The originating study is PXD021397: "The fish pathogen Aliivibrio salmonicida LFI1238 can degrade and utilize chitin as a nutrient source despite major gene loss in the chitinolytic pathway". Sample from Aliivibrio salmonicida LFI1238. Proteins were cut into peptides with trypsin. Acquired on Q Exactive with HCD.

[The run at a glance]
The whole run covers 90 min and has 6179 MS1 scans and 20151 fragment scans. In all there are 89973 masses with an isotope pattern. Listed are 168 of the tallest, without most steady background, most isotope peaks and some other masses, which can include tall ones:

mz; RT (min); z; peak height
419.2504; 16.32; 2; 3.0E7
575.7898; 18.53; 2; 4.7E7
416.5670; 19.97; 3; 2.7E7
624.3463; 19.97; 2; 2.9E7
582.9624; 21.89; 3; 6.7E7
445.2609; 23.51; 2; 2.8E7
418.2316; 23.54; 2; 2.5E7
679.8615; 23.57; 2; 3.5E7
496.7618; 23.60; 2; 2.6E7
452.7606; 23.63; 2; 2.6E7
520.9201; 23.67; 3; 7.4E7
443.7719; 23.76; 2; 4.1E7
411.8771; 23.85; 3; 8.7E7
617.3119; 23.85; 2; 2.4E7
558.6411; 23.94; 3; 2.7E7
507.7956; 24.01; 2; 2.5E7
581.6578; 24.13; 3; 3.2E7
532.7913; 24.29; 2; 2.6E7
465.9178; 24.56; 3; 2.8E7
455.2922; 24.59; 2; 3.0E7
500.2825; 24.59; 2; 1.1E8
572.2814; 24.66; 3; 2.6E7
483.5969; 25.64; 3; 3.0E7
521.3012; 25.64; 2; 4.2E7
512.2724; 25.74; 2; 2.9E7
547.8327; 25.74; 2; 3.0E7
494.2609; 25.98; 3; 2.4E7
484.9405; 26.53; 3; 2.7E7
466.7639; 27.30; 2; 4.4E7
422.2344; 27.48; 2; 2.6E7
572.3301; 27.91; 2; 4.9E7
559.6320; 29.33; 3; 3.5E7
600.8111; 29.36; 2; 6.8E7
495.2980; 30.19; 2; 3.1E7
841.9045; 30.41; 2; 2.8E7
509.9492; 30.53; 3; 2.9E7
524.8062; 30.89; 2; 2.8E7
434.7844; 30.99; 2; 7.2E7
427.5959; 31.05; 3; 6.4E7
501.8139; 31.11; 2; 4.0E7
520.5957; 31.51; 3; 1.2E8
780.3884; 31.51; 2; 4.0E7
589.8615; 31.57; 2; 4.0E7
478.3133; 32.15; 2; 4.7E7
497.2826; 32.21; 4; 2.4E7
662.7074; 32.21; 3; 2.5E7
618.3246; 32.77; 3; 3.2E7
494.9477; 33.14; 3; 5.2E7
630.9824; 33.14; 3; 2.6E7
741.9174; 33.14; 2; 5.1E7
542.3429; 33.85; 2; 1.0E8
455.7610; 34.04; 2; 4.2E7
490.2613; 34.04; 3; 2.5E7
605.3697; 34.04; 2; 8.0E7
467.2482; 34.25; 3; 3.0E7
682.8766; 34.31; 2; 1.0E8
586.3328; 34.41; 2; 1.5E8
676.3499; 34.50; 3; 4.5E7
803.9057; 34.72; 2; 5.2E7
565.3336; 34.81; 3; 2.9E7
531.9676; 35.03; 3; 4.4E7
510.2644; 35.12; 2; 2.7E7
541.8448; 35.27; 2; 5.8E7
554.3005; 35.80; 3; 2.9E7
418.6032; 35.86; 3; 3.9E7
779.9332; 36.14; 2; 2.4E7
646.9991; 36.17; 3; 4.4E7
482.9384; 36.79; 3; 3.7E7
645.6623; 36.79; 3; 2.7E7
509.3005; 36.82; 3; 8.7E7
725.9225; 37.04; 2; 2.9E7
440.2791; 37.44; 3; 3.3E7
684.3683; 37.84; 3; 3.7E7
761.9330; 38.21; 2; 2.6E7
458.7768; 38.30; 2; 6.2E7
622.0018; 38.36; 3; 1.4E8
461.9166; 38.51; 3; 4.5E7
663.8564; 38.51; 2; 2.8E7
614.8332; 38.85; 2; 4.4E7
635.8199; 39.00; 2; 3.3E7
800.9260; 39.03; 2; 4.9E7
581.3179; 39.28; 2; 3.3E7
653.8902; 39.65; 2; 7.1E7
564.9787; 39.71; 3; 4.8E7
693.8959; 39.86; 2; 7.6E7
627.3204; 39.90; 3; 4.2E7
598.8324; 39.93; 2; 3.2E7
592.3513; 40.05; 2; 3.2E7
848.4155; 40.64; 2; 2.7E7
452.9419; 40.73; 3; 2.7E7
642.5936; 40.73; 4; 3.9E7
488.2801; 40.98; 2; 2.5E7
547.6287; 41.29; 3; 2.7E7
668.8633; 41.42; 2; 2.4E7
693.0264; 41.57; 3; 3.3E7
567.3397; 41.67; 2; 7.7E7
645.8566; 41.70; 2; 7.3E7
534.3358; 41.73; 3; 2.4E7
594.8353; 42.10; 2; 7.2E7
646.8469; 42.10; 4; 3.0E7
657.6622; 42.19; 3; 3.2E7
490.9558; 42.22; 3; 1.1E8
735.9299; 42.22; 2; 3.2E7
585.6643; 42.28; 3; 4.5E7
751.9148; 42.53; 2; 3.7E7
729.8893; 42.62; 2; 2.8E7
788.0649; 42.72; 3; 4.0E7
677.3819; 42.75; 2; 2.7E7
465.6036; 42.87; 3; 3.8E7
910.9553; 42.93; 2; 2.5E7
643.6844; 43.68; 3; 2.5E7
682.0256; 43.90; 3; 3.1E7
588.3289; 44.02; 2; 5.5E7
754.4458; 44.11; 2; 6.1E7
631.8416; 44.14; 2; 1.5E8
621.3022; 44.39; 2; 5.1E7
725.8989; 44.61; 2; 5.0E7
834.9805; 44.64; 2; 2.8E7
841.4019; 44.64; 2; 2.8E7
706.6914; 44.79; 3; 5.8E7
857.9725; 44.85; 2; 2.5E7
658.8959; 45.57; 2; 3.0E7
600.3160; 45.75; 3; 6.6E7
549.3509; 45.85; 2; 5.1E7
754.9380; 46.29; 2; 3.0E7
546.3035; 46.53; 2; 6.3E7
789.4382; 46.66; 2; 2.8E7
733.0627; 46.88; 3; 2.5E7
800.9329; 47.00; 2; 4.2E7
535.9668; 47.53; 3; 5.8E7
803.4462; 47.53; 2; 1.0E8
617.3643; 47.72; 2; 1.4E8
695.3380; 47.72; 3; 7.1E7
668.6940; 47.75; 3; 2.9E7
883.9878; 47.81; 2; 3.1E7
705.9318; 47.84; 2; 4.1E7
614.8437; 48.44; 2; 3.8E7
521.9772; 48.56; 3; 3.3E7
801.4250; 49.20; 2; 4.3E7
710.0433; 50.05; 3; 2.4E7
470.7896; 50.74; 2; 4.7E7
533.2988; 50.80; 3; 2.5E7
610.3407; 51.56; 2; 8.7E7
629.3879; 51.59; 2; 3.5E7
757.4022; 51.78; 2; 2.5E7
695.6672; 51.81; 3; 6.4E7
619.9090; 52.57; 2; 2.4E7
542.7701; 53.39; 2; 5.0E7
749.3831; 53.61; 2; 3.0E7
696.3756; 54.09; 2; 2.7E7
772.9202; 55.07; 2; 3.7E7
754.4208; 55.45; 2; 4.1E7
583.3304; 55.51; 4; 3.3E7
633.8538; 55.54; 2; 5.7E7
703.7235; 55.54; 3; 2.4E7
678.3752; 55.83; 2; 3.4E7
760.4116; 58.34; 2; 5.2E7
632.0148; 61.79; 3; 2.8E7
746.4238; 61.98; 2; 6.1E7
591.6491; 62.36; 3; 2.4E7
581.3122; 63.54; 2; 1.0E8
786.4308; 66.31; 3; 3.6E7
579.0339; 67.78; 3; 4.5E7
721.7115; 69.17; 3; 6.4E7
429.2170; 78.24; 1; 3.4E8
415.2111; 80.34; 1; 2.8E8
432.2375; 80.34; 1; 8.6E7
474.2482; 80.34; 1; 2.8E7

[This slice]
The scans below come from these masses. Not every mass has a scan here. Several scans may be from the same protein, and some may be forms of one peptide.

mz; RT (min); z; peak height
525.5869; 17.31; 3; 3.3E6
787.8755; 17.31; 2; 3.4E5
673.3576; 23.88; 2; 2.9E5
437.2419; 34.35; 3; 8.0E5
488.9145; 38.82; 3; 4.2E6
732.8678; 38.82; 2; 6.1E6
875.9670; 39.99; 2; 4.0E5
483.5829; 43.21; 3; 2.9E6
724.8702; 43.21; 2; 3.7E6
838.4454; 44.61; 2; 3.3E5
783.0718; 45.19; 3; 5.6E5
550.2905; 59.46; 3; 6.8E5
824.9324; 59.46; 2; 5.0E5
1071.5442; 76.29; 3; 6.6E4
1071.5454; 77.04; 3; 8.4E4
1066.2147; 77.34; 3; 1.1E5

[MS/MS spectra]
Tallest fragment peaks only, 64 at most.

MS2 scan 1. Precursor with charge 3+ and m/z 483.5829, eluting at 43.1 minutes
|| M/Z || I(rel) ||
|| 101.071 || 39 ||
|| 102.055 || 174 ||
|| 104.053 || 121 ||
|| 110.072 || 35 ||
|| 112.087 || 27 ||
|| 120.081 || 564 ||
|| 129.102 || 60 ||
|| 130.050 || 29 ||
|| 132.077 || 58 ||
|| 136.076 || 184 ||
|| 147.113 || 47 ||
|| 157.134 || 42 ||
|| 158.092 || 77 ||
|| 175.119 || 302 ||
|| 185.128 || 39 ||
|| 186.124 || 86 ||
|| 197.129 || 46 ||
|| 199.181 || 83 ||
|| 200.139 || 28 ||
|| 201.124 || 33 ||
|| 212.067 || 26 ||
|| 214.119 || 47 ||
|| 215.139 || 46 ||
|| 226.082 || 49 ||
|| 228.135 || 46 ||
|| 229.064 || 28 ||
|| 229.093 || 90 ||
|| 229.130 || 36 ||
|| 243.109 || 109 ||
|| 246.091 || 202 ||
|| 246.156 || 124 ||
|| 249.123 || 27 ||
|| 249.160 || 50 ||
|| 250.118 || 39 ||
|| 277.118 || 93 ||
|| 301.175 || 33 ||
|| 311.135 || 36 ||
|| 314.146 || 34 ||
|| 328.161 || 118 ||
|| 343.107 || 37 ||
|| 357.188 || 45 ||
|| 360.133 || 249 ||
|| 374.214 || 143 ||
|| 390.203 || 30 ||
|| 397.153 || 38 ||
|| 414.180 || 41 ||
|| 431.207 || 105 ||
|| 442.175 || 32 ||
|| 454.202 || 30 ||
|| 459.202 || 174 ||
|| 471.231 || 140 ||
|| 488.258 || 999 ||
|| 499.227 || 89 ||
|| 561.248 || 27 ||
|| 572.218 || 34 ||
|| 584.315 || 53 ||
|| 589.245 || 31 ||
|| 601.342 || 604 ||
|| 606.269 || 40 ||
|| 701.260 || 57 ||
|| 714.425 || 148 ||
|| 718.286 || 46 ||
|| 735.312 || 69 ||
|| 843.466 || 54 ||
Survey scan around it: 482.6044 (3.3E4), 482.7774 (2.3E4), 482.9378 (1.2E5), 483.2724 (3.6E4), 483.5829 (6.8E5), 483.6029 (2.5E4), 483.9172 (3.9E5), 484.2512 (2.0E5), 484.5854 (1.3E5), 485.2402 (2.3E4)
Ranked matches:
* MNNVFEIINQAR [confident, 99%]
Source protein: Pole-localizer protein TmaR (tmaR, B6ERM4)
Explained peaks:
* 101.071 = imm. Q
* 102.055 = imm. E
* 104.053 = imm. M
* 112.087 = imm. R-NH3
* 120.081 = imm. F
* 158.092 = y(1)-NH3
* 175.119 = y(1)
* 186.124 = internal NV-CO
* 200.139 = internal IN-CO
* 214.119 = internal NV
* 228.135 = internal IN
* 229.064 = b(2)-NH3
* 229.093 = internal NN
* 229.130 = y(2)-NH3
* 243.109 = internal NQ
* 246.091 = b(2)
* 246.156 = y(2)
* 249.123 = internal FE-CO
* 277.118 = internal FE
* 301.175 = y(5)++
* 314.146 = internal NQA
* 328.161 = internal NNV
* 343.107 = b(3)-NH3
* 357.188 = y(3)-NH3
* 360.133 = b(3)
* 374.214 = y(3)
* 390.203 = internal FEI
* 431.207 = a(4)
* 442.175 = b(4)-NH3
* 459.202 = b(4)
* 471.231 = y(4)-NH3
* 488.258 = y(4)
* 584.315 = y(5)-NH3
* 589.245 = b(5)-NH3
* 601.342 = y(5)
* 606.269 = b(5)
* 714.425 = y(6)
* 718.286 = b(6)-NH3
* 735.312 = b(6)
* 843.466 = y(7)

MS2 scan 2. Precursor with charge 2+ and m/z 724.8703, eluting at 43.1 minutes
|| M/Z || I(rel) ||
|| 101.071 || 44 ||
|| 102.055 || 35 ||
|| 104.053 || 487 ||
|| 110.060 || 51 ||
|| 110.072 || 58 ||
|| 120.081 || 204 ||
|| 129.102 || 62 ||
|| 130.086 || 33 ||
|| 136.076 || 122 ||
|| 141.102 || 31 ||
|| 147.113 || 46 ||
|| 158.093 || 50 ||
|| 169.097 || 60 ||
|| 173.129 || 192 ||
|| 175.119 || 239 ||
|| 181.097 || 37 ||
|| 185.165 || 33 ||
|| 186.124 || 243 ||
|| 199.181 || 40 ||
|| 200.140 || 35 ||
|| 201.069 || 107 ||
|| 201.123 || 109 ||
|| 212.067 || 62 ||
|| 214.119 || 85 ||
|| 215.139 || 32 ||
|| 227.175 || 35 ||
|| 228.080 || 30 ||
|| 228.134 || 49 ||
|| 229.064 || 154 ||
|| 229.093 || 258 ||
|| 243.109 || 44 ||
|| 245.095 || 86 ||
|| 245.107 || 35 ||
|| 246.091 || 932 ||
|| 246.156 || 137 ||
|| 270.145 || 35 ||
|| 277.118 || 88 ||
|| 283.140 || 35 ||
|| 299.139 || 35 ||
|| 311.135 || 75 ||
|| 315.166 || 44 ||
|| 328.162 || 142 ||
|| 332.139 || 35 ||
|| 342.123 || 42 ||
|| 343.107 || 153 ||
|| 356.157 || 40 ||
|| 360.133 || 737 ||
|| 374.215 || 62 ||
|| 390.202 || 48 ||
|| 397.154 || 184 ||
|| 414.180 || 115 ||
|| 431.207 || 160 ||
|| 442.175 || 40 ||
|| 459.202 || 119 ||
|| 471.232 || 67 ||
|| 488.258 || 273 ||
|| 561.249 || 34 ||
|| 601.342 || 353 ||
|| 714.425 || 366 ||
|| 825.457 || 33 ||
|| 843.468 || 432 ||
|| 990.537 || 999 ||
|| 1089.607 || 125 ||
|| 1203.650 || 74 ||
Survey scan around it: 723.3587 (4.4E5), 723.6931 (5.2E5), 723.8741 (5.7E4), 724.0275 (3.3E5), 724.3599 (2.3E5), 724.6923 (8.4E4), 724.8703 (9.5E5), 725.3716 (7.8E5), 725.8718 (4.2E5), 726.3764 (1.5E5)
Same neutral mass as scan 1, at another charge and at about the same time. Recurring here: that scan's b(4), y(1), y(2), y(3), y(4), y(5), y(6) and y(7).
Ranked matches:
* MNNVFEIINQAR [confident, 99%]
Source protein: Pole-localizer protein TmaR (tmaR, B6ERM4)
Explained peaks:
* 101.071 = imm. Q
* 102.055 = imm. E
* 104.053 = imm. M
* 120.081 = imm. F
* 158.093 = y(1)-NH3
* 175.119 = y(1)
* 186.124 = internal NV-CO
* 199.181 = internal II-CO
* 200.140 = internal IN-CO
* 214.119 = internal NV
* 227.175 = internal II
* 228.080 = b(2)-H2O
* 228.134 = internal IN
* 229.064 = b(2)-NH3
* 229.093 = internal NN
* 243.109 = internal NQ
* 246.091 = b(2)
* 246.156 = y(2)
* 277.118 = internal FE
* 328.162 = internal NNV
* 332.139 = a(3)
* 342.123 = b(3)-H2O
* 343.107 = b(3)-NH3
* 360.133 = b(3)
* 374.215 = y(3)
* 390.202 = internal FEI
* 431.207 = a(4)
* 442.175 = b(4)-NH3
* 459.202 = b(4)
* 471.232 = y(4)-NH3
* 488.258 = y(4)
* 601.342 = y(5)
* 714.425 = y(6)
* 825.457 = y(7)-H2O
* 843.468 = y(7)
* 990.537 = y(8)
* 1089.607 = y(9)
* 1203.650 = y(10)

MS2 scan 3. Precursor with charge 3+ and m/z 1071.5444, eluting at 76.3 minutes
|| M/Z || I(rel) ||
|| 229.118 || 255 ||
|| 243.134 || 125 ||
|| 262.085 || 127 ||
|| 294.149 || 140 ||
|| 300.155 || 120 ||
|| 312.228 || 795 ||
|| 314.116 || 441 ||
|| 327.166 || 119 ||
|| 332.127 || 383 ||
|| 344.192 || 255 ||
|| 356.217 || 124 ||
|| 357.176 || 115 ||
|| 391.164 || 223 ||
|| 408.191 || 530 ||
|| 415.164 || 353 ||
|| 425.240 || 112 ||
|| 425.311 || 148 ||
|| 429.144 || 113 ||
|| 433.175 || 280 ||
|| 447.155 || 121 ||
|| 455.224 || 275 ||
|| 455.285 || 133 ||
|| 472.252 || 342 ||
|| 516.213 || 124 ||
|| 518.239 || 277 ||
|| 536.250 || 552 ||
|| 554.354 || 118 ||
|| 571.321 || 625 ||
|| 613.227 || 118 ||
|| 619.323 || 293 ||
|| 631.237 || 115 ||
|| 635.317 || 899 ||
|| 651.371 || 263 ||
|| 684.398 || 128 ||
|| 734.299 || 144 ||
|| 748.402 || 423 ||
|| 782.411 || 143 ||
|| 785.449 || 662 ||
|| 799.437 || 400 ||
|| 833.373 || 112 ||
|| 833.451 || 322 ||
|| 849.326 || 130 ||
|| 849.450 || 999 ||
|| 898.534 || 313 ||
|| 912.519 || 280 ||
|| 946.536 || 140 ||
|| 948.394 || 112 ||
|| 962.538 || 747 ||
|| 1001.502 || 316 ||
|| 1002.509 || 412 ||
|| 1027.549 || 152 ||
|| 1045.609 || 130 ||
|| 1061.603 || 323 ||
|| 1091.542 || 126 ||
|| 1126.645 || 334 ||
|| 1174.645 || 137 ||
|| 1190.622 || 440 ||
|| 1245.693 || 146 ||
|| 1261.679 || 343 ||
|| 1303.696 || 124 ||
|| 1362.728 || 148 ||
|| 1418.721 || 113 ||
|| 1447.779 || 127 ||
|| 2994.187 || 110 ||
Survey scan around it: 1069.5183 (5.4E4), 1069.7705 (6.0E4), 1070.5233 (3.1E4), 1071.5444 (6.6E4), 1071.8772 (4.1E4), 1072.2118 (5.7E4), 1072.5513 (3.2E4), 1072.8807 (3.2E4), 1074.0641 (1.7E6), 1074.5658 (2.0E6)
Ranked matches:
* VVLLENMLDYIDPSM(+15.99)TTAEVITIVQNM(+15.99)K [confident, 99%]
Source protein: Pole-localizer protein TmaR (tmaR, B6ERM4)
Explained peaks:
* 229.118 = internal LD
* 243.134 = internal LE
* 262.085 = internal NM(+15.99)
* 294.149 = y(2)
* 300.155 = internal AEV
* 312.228 = b(3)
* 314.116 = internal PSM(+15.99)-H2O
* 332.127 = internal PSM(+15.99)
* 344.192 = y(3)-CH4SO
* 356.217 = internal LLE
* 357.176 = internal LEN
* 391.164 = y(3)-NH3
* 408.191 = y(3)
* 425.311 = b(4)
* 433.175 = internal PSM(+15.99)T
* 447.155 = internal DPSM(+15.99)
* 455.285 = internal VLLE
* 472.252 = y(4)-CH4SO
* 518.239 = y(4)-H2O
* 536.250 = y(4)
* 554.354 = b(5)
* 571.321 = y(5)-CH4SO
* 635.317 = y(5)
* 651.371 = b(6)-NH3
* 748.402 = y(6)
* 782.411 = b(7)-NH3
* 785.449 = y(7)-CH4SO
* 799.437 = b(7)
* 849.450 = y(7)
* 898.534 = y(8)-CH4SO
* 912.519 = b(8)
* 962.538 = y(8)
* 1027.549 = b(9)
* 1061.603 = y(9)
* 1126.645 = y(10)-CH4SO
* 1190.622 = b(10)
* 1261.679 = y(11)
* 1303.696 = b(11)
* 1362.728 = y(12)
* 1418.721 = b(12)

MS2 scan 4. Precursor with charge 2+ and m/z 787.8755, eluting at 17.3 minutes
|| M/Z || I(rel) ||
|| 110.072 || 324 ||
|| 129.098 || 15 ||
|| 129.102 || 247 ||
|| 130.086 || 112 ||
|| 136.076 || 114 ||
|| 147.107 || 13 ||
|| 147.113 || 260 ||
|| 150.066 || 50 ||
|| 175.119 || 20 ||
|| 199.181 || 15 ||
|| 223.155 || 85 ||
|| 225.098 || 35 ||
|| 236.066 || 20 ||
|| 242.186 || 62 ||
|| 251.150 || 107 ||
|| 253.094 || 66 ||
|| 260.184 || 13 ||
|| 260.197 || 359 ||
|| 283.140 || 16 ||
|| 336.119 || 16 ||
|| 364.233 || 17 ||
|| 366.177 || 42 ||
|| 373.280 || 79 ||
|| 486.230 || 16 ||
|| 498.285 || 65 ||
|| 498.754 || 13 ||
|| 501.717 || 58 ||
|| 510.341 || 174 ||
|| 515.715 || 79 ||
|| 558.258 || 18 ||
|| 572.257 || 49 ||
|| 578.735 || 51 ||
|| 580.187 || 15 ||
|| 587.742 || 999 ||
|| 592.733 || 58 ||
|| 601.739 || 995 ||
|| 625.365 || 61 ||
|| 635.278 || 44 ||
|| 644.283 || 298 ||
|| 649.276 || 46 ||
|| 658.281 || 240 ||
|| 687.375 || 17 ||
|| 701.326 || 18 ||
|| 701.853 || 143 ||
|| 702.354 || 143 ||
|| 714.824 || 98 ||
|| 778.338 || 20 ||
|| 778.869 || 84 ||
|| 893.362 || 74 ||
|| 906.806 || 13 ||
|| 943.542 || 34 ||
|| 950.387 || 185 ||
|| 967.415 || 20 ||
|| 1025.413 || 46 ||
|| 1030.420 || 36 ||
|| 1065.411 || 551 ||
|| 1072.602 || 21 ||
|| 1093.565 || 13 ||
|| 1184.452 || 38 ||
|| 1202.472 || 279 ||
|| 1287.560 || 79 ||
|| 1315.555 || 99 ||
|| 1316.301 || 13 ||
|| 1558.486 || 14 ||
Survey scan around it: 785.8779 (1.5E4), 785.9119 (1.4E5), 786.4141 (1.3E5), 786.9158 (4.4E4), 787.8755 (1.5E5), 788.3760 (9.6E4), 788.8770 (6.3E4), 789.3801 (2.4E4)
Ranked matches:
* GDYEDRVDDHIIK [confident, 99%]
Source protein: Pole-localizer protein TmaR (tmaR, B6ERM4)
Explained peaks:
* 110.072 = imm. H
* 129.102 = y(1)-H2O
* 130.086 = y(1)-NH3
* 136.076 = imm. Y
* 147.113 = y(1)
* 223.155 = internal HI-CO
* 225.098 = internal DH-CO
* 242.186 = y(2)-H2O
* 251.150 = internal HI
* 253.094 = internal DH
* 260.197 = y(2)
* 336.119 = b(3)
* 364.233 = internal HII
* 366.177 = internal DHI
* 373.280 = y(3)
* 486.230 = internal DRVD
* 498.285 = y(8)++
* 510.341 = y(4)
* 580.187 = b(5)
* 592.733 = b(10)-H2O++
* 601.739 = b(10)++
* 625.365 = y(5)
* 649.276 = b(11)-H2O++
* 658.281 = b(11)++
* 701.853 = y(11)++
* 702.354 = y(11)++ M+1
* 714.824 = b(12)++
* 778.869 = precursor-H2O++
* 950.387 = b(8)
* 1065.411 = b(9)
* 1093.565 = y(9)-NH3
* 1184.452 = b(10)-H2O
* 1202.472 = b(10)
* 1287.560 = a(11)
* 1315.555 = b(11)

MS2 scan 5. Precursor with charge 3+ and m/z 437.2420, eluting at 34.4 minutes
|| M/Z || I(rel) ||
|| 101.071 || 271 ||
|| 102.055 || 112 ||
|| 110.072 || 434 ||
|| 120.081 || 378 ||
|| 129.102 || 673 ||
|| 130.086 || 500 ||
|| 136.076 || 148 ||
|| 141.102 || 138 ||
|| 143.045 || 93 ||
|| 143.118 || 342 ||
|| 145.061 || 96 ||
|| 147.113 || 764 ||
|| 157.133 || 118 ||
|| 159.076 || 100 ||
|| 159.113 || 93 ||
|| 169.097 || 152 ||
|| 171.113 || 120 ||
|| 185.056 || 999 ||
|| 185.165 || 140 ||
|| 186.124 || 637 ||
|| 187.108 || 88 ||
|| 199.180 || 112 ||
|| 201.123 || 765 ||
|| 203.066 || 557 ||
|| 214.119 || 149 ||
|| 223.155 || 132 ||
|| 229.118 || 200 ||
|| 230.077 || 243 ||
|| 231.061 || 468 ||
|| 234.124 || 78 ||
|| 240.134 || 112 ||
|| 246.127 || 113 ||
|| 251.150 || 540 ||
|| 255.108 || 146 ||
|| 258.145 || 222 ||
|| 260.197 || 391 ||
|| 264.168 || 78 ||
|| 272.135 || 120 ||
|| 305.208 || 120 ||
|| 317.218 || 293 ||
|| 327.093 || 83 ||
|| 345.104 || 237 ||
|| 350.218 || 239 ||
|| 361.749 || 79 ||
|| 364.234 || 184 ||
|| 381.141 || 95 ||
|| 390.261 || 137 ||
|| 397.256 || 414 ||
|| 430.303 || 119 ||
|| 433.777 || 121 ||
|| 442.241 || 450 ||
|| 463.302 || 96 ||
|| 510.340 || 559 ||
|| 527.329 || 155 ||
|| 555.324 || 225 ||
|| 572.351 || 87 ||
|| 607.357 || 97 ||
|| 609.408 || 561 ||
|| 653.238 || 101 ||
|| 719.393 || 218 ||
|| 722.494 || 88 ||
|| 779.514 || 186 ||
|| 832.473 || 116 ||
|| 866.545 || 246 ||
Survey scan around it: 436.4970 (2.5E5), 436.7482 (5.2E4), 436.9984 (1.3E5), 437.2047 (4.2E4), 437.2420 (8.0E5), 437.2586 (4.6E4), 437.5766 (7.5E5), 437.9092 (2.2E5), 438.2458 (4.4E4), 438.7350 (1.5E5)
Ranked matches:
* DDNVSGLVLHLK [confident, 99%]
Source protein: Protease IV (Endopeptidase IV) (sppA, B6EIH4)
Explained peaks:
* 110.072 = imm. H
* 129.102 = y(1)-H2O
* 130.086 = y(1)-NH3
* 147.113 = y(1)
* 203.066 = a(2)
* 231.061 = b(2)
* 240.134 = internal SGL-H2O
* 258.145 = internal SGL
* 260.197 = y(2)
* 305.208 = y(5)++
* 327.093 = b(3)-H2O
* 345.104 = b(3)
* 350.218 = internal VLH
* 361.749 = y(6)++
* 364.234 = internal LHL
* 390.261 = y(7)++
* 397.256 = y(3)
* 433.777 = y(8)++
* 463.302 = internal LVLH
* 510.340 = y(4)
* 609.408 = y(5)
* 722.494 = y(6)
* 779.514 = y(7)
* 866.545 = y(8)
Another precursor seems to contribute: DRLGLQDILSDEKIK, charge 4, m/z 436.50; its peaks: b(2) 272.135, b(4) 442.241, b(5) 555.324, y(6) 719.393, y(7) 832.473

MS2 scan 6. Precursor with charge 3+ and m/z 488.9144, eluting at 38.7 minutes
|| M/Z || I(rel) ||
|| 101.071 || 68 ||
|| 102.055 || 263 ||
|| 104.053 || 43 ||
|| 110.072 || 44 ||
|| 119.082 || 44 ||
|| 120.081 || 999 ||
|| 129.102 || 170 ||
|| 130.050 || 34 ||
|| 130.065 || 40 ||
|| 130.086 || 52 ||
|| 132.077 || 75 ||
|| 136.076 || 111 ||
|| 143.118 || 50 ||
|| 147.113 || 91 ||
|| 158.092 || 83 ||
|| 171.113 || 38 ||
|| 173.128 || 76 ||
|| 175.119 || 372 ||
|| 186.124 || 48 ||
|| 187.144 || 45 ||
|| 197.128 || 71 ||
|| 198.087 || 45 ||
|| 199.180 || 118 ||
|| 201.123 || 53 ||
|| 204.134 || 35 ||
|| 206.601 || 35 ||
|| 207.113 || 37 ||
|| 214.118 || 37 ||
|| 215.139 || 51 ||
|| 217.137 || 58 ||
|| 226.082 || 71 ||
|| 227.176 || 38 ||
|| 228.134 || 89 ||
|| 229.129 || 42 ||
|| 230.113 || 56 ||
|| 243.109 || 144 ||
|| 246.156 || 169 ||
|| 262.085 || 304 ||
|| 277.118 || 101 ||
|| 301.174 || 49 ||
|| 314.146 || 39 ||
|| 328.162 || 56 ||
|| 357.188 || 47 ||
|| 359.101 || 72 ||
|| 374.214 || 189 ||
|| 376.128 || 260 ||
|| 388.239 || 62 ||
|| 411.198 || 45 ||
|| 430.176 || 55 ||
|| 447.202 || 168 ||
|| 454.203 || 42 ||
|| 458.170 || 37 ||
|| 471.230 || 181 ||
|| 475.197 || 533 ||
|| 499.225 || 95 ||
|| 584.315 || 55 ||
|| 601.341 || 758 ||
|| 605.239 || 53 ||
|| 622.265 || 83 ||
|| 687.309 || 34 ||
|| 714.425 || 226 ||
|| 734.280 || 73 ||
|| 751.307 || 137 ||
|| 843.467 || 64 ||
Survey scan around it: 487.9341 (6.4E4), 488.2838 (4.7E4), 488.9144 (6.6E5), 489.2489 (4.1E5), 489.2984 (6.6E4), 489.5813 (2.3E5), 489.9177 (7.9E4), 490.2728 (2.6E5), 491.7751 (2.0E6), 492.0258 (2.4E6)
Against scan 1, this peptide measures about 15.99 Da heavier. Recurring here: that scan's y(1), y(2), y(3), y(5), y(5)++, y(6) and y(7). Shifted by that mass: scan 1's b(2) to 262.085, b(3) to 376.128, b(4) to 475.197, b(5) to 622.265, b(6) to 751.307.
Ranked matches:
* M(+15.99)NNVFEIINQAR [confident, 99%]
Source protein: Pole-localizer protein TmaR (tmaR, B6ERM4)
Explained peaks:
* 101.071 = imm. Q
* 102.055 = imm. E
* 104.053 = imm. M
* 120.081 = imm. F
* 158.092 = y(1)-NH3
* 175.119 = y(1)
* 186.124 = internal NV-CO
* 198.087 = b(2)-CH4SO
* 199.180 = internal II-CO
* 214.118 = internal NV
* 227.176 = internal II
* 228.134 = internal IN
* 229.129 = y(2)-NH3
* 243.109 = internal NQ
* 246.156 = y(2)
* 262.085 = b(2)
* 277.118 = internal FE
* 301.174 = y(5)++
* 314.146 = internal NQA
* 328.162 = internal NNV
* 357.188 = y(3)-NH3
* 359.101 = b(3)-NH3
* 374.214 = y(3)
* 376.128 = b(3)
* 411.198 = b(4)-CH4SO
* 447.202 = a(4)
* 458.170 = b(4)-NH3
* 471.230 = y(4)-NH3
* 475.197 = b(4)
* 584.315 = y(5)-NH3
* 601.341 = y(5)
* 605.239 = b(5)-NH3
* 622.265 = b(5)
* 687.309 = b(6)-CH4SO
* 714.425 = y(6)
* 734.280 = b(6)-NH3
* 751.307 = b(6)
* 843.467 = y(7)

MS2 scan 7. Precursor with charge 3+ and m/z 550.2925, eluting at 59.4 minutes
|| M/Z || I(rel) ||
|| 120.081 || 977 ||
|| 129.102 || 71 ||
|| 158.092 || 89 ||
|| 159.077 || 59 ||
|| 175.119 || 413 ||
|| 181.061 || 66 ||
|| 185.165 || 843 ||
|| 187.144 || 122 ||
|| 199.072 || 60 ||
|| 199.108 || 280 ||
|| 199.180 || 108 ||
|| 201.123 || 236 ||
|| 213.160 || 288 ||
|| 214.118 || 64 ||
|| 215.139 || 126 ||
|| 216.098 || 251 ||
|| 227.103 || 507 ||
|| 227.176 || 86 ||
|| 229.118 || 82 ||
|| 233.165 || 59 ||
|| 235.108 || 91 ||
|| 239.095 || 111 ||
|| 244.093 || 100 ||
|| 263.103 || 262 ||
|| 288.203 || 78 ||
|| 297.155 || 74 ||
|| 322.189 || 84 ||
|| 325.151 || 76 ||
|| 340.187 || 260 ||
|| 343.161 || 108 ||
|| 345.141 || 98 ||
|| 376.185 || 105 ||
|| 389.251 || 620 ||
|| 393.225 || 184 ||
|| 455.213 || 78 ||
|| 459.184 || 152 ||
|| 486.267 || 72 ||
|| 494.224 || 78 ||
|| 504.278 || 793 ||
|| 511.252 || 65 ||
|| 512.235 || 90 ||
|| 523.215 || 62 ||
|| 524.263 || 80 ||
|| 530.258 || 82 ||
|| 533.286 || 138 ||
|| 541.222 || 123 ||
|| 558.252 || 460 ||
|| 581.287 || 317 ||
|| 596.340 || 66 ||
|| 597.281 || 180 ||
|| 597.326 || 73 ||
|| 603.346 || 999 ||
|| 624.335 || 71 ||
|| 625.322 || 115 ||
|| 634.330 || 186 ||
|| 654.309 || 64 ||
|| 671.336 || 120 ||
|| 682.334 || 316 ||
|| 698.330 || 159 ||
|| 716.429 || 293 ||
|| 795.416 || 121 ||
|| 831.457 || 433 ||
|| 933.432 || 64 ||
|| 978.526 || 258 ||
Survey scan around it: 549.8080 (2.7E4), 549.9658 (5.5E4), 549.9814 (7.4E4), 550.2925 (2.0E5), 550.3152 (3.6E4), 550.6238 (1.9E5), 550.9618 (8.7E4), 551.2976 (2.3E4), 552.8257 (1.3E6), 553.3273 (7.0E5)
Ranked matches:
* SQENVLFDIVDTIR [confident, 99%]
Source protein: Protease IV (Endopeptidase IV) (sppA, B6EIH4)
Explained peaks:
* 120.081 = imm. F
* 158.092 = y(1)-NH3
* 175.119 = y(1)
* 185.165 = internal VL-CO
* 187.144 = internal TI-CO
* 199.072 = b(2)-NH3
* 201.123 = internal DI-CO
* 213.160 = internal VL
* 214.118 = internal NV
* 215.139 = internal TI
* 216.098 = b(2)
* 229.118 = internal DI
* 235.108 = internal FD-CO
* 244.093 = internal EN
* 263.103 = internal FD
* 288.203 = y(2)
* 325.151 = internal ENV-H2O
* 343.161 = internal ENV
* 345.141 = b(3)
* 376.185 = internal LFD
* 389.251 = y(3)
* 459.184 = b(4)
* 486.267 = y(4)-H2O
* 504.278 = y(4)
* 530.258 = a(5)
* 541.222 = b(5)-NH3
* 558.252 = b(5)
* 603.346 = y(5)
* 654.309 = b(6)-NH3
* 671.336 = b(6)
* 716.429 = y(6)
* 831.457 = y(7)
* 933.432 = b(8)
* 978.526 = y(8)

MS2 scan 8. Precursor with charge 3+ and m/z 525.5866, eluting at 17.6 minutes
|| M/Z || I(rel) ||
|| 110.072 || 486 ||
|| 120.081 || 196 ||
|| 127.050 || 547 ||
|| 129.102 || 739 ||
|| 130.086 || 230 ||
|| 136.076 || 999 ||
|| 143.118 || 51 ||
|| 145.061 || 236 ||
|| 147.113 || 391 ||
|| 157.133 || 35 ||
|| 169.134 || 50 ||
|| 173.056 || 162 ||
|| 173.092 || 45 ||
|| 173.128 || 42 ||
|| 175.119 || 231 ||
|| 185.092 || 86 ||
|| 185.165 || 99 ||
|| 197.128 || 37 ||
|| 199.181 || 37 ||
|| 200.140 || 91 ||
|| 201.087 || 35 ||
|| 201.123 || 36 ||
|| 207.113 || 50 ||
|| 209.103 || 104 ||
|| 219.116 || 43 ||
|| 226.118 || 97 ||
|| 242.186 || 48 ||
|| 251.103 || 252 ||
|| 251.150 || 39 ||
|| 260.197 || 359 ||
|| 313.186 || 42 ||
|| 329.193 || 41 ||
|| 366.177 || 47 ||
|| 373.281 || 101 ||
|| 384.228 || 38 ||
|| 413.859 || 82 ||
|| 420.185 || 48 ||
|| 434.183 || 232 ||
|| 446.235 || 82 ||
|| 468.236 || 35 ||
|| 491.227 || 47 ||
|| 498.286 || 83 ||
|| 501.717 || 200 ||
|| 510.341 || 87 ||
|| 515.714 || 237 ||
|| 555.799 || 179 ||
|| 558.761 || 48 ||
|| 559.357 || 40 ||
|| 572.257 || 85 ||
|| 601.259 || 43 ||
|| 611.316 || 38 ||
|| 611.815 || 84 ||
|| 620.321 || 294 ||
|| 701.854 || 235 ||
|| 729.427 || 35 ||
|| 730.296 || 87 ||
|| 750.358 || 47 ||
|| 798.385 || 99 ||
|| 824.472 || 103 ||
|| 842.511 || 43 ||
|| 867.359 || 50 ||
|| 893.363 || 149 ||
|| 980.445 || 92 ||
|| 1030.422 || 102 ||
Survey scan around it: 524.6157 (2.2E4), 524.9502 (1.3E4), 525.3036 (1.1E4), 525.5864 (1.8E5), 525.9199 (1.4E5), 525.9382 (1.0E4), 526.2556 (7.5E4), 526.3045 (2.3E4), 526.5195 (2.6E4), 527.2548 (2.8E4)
The same neutral mass as scan 4, in a different charge state and at about the same time. The peaks in common include scan 4's y(1), y(2), y(3), y(4), y(8)++ and y(11)++.
Ranked matches:
* GDYEDRVDDHIIK [confident, 99%]
Source protein: Pole-localizer protein TmaR (tmaR, B6ERM4)
Explained peaks:
* 110.072 = imm. H
* 129.102 = y(1)-H2O
* 130.086 = y(1)-NH3
* 136.076 = imm. Y
* 145.061 = a(2)
* 147.113 = y(1)
* 173.056 = b(2)
* 242.186 = y(2)-H2O
* 251.150 = internal HI
* 260.197 = y(2)
* 313.186 = y(5)++
* 366.177 = internal DHI
* 373.281 = y(3)
* 468.236 = y(11)+++
* 498.286 = y(8)++
* 510.341 = y(4)
* 555.799 = y(9)++
* 611.316 = y(10)-H2O++
* 620.321 = y(10)++
* 701.854 = y(11)++
* 750.358 = y(12)-H2O++

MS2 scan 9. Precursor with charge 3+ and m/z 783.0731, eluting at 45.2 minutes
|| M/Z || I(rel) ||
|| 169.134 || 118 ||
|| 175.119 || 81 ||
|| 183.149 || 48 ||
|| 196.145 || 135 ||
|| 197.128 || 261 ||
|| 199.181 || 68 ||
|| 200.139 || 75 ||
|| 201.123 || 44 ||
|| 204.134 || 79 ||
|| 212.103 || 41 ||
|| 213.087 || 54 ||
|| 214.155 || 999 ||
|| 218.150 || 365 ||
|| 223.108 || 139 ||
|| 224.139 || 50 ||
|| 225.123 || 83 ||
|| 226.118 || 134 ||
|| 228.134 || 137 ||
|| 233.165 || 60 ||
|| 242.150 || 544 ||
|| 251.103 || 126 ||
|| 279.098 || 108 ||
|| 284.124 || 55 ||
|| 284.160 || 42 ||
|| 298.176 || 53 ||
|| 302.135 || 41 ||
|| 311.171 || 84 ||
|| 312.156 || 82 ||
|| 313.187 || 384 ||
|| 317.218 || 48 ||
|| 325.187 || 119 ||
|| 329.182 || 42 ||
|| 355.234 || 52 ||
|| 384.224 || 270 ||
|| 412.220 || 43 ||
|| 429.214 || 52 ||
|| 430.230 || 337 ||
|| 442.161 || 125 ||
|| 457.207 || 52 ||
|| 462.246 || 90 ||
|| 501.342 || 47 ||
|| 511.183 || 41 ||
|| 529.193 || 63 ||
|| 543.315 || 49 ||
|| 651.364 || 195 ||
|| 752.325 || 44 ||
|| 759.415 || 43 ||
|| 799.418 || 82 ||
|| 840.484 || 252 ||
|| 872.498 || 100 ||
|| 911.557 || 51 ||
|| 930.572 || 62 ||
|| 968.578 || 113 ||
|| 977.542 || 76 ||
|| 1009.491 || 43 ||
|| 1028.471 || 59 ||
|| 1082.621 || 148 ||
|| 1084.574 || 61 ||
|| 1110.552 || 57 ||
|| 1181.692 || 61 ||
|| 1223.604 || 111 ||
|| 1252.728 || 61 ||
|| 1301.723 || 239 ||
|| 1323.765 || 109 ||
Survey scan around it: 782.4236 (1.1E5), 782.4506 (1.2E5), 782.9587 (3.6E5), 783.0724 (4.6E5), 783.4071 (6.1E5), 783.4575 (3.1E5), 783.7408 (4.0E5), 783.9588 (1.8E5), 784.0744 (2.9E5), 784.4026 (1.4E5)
Ranked matches:
* QISYYDYLPQVHPSIIPDAK [probable, 90%]
Source protein: Protease IV (Endopeptidase IV) (sppA, B6EIH4)
Explained peaks:
* 200.139 = y(2)-H2O
* 201.123 = y(2)-NH3
* 213.087 = internal PD
* 214.155 = a(2)
* 218.150 = y(2)
* 223.108 = internal SY-CO
* 224.139 = b(2)-H2O
* 225.123 = b(2)-NH3
* 226.118 = internal PQ
* 228.134 = internal QV
* 242.150 = b(2)
* 251.103 = internal SY
* 279.098 = internal YD
* 284.124 = internal PDA
* 298.176 = internal PSI
* 311.171 = b(3)-H2O
* 312.156 = b(3)-NH3
* 325.187 = internal PQV
* 329.182 = b(3)
* 412.220 = y(4)-H2O
* 430.230 = y(4)
* 442.161 = internal YYD
* 462.246 = internal PQVH
* 529.193 = internal SYYD
* 543.315 = y(5)
* 651.364 = y(12)++
* 752.325 = b(6)-H2O
* 840.484 = y(8)
* 977.542 = y(9)
* 1028.471 = b(8)-H2O
* 1301.723 = y(12)

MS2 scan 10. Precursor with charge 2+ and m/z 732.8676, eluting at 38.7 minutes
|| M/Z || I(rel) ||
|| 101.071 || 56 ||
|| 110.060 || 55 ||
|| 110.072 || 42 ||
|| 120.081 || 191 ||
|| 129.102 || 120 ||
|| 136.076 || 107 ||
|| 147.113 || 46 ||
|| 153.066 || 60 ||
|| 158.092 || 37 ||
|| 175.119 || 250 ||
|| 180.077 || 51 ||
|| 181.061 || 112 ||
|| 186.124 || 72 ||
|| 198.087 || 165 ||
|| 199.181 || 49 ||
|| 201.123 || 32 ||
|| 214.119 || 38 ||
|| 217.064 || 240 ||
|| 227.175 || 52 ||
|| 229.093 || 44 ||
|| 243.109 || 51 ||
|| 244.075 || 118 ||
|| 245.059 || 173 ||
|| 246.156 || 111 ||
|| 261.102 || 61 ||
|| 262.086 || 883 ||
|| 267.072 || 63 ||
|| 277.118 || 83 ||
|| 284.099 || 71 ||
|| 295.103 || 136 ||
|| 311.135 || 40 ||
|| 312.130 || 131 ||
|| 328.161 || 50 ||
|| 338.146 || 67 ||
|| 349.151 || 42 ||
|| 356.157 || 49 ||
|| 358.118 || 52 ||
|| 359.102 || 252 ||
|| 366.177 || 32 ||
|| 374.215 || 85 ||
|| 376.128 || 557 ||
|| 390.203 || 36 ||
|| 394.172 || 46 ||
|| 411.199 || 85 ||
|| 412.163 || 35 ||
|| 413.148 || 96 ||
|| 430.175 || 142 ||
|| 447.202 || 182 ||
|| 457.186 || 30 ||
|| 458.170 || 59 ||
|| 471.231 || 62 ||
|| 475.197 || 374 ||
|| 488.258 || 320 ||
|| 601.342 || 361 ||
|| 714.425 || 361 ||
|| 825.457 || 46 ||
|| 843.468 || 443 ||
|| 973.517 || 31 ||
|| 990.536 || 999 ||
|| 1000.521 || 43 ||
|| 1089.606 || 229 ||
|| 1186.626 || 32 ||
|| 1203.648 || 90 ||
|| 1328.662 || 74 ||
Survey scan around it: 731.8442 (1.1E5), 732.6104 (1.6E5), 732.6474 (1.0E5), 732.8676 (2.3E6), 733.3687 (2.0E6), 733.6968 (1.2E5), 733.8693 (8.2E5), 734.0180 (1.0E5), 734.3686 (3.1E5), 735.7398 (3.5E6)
Same neutral mass as scan 6, at another charge and at about the same time. Shared peaks include scan 6's b(3), b(4), y(1), y(2), y(3), y(5), y(6) and y(7).
Ranked matches:
* M(+15.99)NNVFEIINQAR [confident, 99%]
Source protein: Pole-localizer protein TmaR (tmaR, B6ERM4)
Explained peaks:
* 101.071 = imm. Q
* 120.081 = imm. F
* 158.092 = y(1)-NH3
* 175.119 = y(1)
* 186.124 = internal NV-CO
* 198.087 = b(2)-CH4SO
* 199.181 = internal II-CO
* 214.119 = internal NV
* 227.175 = internal II
* 229.093 = internal NN
* 243.109 = internal NQ
* 244.075 = b(2)-H2O
* 245.059 = b(2)-NH3
* 246.156 = y(2)
* 262.086 = b(2)
* 277.118 = internal FE
* 312.130 = b(3)-CH4SO
* 328.161 = internal NNV
* 358.118 = b(3)-H2O
* 359.102 = b(3)-NH3
* 374.215 = y(3)
* 376.128 = b(3)
* 390.203 = internal FEI
* 411.199 = b(4)-CH4SO
* 447.202 = a(4)
* 457.186 = b(4)-H2O
* 458.170 = b(4)-NH3
* 471.231 = y(4)-NH3
* 475.197 = b(4)
* 488.258 = y(4)
* 601.342 = y(5)
* 714.425 = y(6)
* 825.457 = y(7)-H2O
* 843.468 = y(7)
* 973.517 = y(8)-NH3
* 990.536 = y(8)
* 1089.606 = y(9)
* 1186.626 = y(10)-NH3
* 1203.648 = y(10)

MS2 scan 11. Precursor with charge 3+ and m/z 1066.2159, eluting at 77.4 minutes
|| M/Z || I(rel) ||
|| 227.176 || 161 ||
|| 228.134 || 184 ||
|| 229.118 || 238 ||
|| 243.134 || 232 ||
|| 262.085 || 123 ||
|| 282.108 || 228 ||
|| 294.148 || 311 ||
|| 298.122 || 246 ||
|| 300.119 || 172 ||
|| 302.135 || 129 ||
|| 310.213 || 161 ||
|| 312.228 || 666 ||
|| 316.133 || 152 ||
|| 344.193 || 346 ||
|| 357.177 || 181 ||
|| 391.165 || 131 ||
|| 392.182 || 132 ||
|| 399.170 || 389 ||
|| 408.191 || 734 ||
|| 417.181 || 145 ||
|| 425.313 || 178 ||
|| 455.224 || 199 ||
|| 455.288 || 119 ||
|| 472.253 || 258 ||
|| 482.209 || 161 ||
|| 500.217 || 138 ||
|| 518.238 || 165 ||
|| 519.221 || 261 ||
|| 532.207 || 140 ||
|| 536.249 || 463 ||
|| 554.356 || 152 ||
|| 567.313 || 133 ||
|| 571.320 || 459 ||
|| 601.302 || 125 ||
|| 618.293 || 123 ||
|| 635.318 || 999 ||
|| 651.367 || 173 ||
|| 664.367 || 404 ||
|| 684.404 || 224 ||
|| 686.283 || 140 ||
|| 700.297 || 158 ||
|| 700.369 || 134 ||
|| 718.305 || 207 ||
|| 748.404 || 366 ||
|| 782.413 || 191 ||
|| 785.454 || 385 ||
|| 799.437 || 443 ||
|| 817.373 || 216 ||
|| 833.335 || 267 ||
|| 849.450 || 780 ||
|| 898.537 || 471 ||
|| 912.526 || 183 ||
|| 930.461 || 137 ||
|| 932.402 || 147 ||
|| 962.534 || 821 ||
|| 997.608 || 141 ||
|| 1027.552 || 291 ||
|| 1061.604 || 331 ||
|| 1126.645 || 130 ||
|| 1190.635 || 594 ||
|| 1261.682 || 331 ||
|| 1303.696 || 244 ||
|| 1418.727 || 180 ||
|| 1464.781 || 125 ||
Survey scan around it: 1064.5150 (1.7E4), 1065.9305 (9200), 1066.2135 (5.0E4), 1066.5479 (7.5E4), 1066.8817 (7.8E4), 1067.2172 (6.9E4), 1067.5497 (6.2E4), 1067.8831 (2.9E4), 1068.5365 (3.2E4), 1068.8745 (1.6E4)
Relative to scan 3, the neutral mass is about 15.99 Da lighter. Shared peaks include scan 3's y(3), y(4), y(5), y(6), y(7), y(8), y(9) and y(11).
Ranked matches:
* VVLLENMLDYIDPSMTTAEVITIVQNM(+15.99)K [confident, 99%]
Source protein: Pole-localizer protein TmaR (tmaR, B6ERM4)
Explained peaks:
* 227.176 = internal LL
* 228.134 = internal VQ
* 229.118 = internal LD
* 243.134 = internal LE
* 262.085 = internal NM(+15.99)
* 282.108 = internal DPS-H2O
* 294.148 = y(2)
* 298.122 = internal PSM-H2O
* 300.119 = internal DPS
* 302.135 = internal TAE
* 312.228 = b(3)
* 316.133 = internal PSM
* 344.193 = y(3)-CH4SO
* 357.177 = internal LEN
* 391.165 = y(3)-NH3
* 392.182 = internal LDY
* 408.191 = y(3)
* 417.181 = internal PSMT
* 425.313 = b(4)
* 455.288 = internal VLLE
* 472.253 = y(4)-CH4SO
* 518.238 = y(4)-H2O
* 519.221 = y(4)-NH3
* 536.249 = y(4)
* 554.356 = b(5)
* 571.320 = y(5)-CH4SO
* 618.293 = y(5)-NH3
* 635.318 = y(5)
* 651.367 = b(6)-NH3
* 684.404 = y(6)-CH4SO
* 748.404 = y(6)
* 782.413 = b(7)-NH3
* 785.454 = y(7)-CH4SO
* 799.437 = b(7)
* 849.450 = y(7)
* 898.537 = y(8)-CH4SO
* 912.526 = b(8)
* 962.534 = y(8)
* 997.608 = y(9)-CH4SO
* 1027.552 = b(9)
* 1061.604 = y(9)
* 1126.645 = y(10)-CH4SO
* 1261.682 = y(11)
* 1303.696 = b(11)
* 1418.727 = b(12)

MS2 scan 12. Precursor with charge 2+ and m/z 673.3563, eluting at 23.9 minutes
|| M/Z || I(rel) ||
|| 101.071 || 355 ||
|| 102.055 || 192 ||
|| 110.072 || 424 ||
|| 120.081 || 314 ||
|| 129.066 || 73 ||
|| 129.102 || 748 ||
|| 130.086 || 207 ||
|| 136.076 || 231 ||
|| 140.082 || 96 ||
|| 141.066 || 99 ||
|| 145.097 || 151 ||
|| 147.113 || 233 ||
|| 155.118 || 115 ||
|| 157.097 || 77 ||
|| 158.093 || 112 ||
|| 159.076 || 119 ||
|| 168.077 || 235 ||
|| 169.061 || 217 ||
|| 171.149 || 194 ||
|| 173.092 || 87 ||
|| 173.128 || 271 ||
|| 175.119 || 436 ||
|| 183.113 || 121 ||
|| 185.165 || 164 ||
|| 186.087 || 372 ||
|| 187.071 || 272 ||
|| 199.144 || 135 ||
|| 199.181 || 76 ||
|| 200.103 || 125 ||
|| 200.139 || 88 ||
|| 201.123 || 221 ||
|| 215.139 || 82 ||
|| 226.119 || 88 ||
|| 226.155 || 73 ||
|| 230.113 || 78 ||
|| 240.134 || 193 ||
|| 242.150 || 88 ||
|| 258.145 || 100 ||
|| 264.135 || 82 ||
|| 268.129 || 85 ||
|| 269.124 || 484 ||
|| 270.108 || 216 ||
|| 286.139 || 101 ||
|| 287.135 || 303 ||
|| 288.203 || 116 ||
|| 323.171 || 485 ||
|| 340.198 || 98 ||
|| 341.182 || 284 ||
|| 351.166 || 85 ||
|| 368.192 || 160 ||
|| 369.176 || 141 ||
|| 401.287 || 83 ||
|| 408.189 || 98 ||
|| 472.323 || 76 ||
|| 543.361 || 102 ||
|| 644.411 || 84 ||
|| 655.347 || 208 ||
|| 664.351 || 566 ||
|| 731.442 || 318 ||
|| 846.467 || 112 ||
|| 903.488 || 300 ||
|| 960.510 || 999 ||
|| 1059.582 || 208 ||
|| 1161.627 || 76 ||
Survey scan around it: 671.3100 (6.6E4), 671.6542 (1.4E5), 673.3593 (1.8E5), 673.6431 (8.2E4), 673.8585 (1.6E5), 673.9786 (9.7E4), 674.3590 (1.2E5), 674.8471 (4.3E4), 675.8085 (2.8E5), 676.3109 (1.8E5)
Ranked matches:
* QGTVGGDSTAALLR [confident, 99%]
Source protein: Protease IV (Endopeptidase IV) (sppA, B6EIH4)
Explained peaks:
* 101.071 = a(1)
* 129.102 = internal VG-CO
* 141.066 = internal GT-H2O
* 145.097 = internal TA-CO
* 157.097 = internal VG
* 158.093 = a(2)
* 159.076 = internal GT
* 168.077 = b(2)-H2O
* 169.061 = b(2)-NH3
* 173.092 = internal TA
* 173.128 = internal TV-CO
* 175.119 = y(1)
* 183.113 = internal TV-H2O
* 186.087 = b(2)
* 201.123 = internal TV
* 240.134 = internal GTV-H2O
* 258.145 = internal GTV
* 269.124 = b(3)-H2O
* 270.108 = b(3)-NH3
* 287.135 = b(3)
* 288.203 = y(2)
* 368.192 = b(4)-H2O
* 369.176 = b(4)-NH3
* 401.287 = y(3)
* 472.323 = y(4)
* 543.361 = y(5)
* 644.411 = y(6)
* 664.351 = precursor-H2O++
* 731.442 = y(7)
* 846.467 = y(8)
* 903.488 = y(9)
* 960.510 = y(10)
* 1059.582 = y(11)

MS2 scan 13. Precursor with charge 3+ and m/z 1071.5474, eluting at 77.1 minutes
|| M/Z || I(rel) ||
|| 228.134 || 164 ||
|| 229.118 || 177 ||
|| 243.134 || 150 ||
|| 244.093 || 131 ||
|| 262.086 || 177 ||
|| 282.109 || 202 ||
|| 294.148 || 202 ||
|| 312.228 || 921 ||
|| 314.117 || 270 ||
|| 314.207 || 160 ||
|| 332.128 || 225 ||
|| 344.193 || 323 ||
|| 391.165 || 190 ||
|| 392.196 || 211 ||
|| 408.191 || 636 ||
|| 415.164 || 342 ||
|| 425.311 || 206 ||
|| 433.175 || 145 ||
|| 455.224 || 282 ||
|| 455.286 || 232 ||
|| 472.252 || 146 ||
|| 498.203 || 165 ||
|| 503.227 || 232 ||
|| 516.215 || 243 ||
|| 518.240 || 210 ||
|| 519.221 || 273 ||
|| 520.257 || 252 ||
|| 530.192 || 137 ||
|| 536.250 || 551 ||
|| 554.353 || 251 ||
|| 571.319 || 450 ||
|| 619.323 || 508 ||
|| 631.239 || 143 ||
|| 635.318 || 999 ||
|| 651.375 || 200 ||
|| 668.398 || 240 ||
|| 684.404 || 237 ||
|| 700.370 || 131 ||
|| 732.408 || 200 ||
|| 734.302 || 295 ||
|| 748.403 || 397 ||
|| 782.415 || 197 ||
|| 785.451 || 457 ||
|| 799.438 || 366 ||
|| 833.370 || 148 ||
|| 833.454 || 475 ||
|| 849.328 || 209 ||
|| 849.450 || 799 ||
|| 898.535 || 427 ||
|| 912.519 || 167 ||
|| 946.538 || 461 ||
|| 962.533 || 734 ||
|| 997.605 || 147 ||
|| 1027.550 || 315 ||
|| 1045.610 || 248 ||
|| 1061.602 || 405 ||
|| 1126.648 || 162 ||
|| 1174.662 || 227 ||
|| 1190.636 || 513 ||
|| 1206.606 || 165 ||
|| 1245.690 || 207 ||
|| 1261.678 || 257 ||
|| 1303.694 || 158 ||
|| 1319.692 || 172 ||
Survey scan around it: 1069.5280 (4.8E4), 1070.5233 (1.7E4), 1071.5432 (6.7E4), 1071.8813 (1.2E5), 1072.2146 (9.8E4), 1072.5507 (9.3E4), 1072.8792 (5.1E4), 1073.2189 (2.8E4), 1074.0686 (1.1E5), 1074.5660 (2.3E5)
The same precursor as scan 3. Shared peaks include that scan's y(3), y(4), y(5), y(6), y(7), y(8), y(9) and y(11).
Ranked matches:
* VVLLENMLDYIDPSM(+15.99)TTAEVITIVQNM(+15.99)K [confident, 99%]
Source protein: Pole-localizer protein TmaR (tmaR, B6ERM4)
Explained peaks:
* 228.134 = internal VQ
* 229.118 = internal LD
* 243.134 = internal LE
* 244.093 = internal EN
* 262.086 = internal NM(+15.99)
* 294.148 = y(2)
* 312.228 = b(3)
* 314.117 = internal PSM(+15.99)-H2O
* 314.207 = internal VIT
* 332.128 = internal PSM(+15.99)
* 344.193 = y(3)-CH4SO
* 391.165 = y(3)-NH3
* 408.191 = y(3)
* 425.311 = b(4)
* 433.175 = internal PSM(+15.99)T
* 455.286 = internal VLLE
* 472.252 = y(4)-CH4SO
* 518.240 = y(4)-H2O
* 519.221 = y(4)-NH3
* 536.250 = y(4)
* 554.353 = b(5)
* 571.319 = y(5)-CH4SO
* 635.318 = y(5)
* 651.375 = b(6)-NH3
* 668.398 = b(6)
* 684.404 = y(6)-CH4SO
* 748.403 = y(6)
* 782.415 = b(7)-NH3
* 785.451 = y(7)-CH4SO
* 799.438 = b(7)
* 849.450 = y(7)
* 898.535 = y(8)-CH4SO
* 912.519 = b(8)
* 962.533 = y(8)
* 997.605 = y(9)-CH4SO
* 1027.550 = b(9)
* 1061.602 = y(9)
* 1126.648 = y(10)-CH4SO
* 1261.678 = y(11)
* 1303.694 = b(11)

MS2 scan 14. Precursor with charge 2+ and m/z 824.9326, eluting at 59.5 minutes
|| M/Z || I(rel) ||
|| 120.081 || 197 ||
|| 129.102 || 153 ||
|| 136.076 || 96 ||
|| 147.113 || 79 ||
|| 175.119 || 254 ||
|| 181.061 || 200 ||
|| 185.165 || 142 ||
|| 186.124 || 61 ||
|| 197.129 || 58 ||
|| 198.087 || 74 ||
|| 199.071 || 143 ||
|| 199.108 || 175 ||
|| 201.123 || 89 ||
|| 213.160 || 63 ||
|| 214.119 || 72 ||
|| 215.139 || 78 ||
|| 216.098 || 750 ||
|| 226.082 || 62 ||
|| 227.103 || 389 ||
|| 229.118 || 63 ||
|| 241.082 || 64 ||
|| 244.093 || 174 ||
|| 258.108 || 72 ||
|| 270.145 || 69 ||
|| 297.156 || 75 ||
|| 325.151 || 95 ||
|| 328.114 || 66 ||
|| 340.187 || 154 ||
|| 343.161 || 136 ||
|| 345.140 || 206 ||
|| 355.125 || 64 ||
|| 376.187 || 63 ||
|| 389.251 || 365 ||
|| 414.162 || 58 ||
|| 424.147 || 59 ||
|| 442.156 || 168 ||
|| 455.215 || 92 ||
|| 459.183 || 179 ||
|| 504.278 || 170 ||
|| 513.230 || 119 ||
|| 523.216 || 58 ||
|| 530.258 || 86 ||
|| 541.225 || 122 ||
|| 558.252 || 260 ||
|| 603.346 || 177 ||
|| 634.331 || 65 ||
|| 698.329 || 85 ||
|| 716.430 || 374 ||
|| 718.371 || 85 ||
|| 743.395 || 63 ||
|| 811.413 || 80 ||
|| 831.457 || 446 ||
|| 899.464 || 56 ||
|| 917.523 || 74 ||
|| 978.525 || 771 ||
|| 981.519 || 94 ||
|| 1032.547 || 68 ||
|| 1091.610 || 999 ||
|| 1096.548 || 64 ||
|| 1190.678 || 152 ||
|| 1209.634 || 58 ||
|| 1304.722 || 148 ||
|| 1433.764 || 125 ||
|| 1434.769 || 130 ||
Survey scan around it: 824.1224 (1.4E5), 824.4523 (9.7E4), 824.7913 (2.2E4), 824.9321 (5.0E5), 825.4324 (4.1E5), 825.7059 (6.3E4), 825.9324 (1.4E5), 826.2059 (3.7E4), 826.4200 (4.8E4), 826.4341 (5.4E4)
The same neutral mass as scan 7, in a different charge state and at about the same time. Shared peaks include scan 7's b(5), y(1), y(3), y(4), y(5), y(6), y(7) and y(8).
Ranked matches:
* SQENVLFDIVDTIR [confident, 99%]
Source protein: Protease IV (Endopeptidase IV) (sppA, B6EIH4)
Explained peaks:
* 120.081 = imm. F
* 175.119 = y(1)
* 185.165 = internal VL-CO
* 186.124 = internal NV-CO
* 197.129 = internal TI-H2O
* 198.087 = b(2)-H2O
* 199.071 = b(2)-NH3
* 201.123 = internal DI-CO
* 213.160 = internal VL
* 214.119 = internal NV
* 215.139 = internal TI
* 216.098 = b(2)
* 226.082 = internal EN-H2O
* 229.118 = internal DI
* 244.093 = internal EN
* 258.108 = internal QE
* 325.151 = internal ENV-H2O
* 328.114 = b(3)-NH3
* 343.161 = internal ENV
* 345.140 = b(3)
* 376.187 = internal LFD
* 389.251 = y(3)
* 442.156 = b(4)-NH3
* 459.183 = b(4)
* 504.278 = y(4)
* 530.258 = a(5)
* 541.225 = b(5)-NH3
* 558.252 = b(5)
* 603.346 = y(5)
* 716.430 = y(6)
* 831.457 = y(7)
* 978.525 = y(8)
* 1091.610 = y(9)
* 1190.678 = y(10)
* 1304.722 = y(11)
* 1433.764 = y(12)
* 1434.769 = y(12) M+1

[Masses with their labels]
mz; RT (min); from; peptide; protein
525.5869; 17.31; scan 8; GDYEDRVDDHIIK; tmaR
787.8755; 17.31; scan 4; GDYEDRVDDHIIK; tmaR
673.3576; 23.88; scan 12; QGTVGGDSTAALLR; sppA
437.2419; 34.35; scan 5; DDNVSGLVLHLK; sppA
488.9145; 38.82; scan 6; M(+15.99)NNVFEIINQAR; tmaR
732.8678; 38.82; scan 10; M(+15.99)NNVFEIINQAR; tmaR
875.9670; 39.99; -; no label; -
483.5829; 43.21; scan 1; MNNVFEIINQAR; tmaR
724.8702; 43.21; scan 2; MNNVFEIINQAR; tmaR
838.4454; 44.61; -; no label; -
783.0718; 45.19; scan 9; QISYYDYLPQVHPSIIPDAK; sppA
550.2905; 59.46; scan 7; SQENVLFDIVDTIR; sppA
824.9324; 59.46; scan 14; SQENVLFDIVDTIR; sppA
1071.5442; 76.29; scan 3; VVLLENMLDYIDPSM(+15.99)TTAEVITIVQNM(+15.99)K; tmaR
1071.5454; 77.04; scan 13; VVLLENMLDYIDPSM(+15.99)TTAEVITIVQNM(+15.99)K; tmaR
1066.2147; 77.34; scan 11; VVLLENMLDYIDPSMTTAEVITIVQNM(+15.99)K; tmaR

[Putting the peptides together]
- Scans 1, 2, 3, 4, 6, 8, 10, 11 and 13: 3 peptides of Pole-localizer protein TmaR (tmaR, B6ERM4). These scans cover residues 1-12 and 35-75 of its 102 residues.
- Scans 5, 7, 9, 12 and 14: 4 peptides of Protease IV (Endopeptidase IV) (sppA, B6EIH4). These scans cover residues 90-103, 108-119, 307-326 and 344-357 of its 617 residues.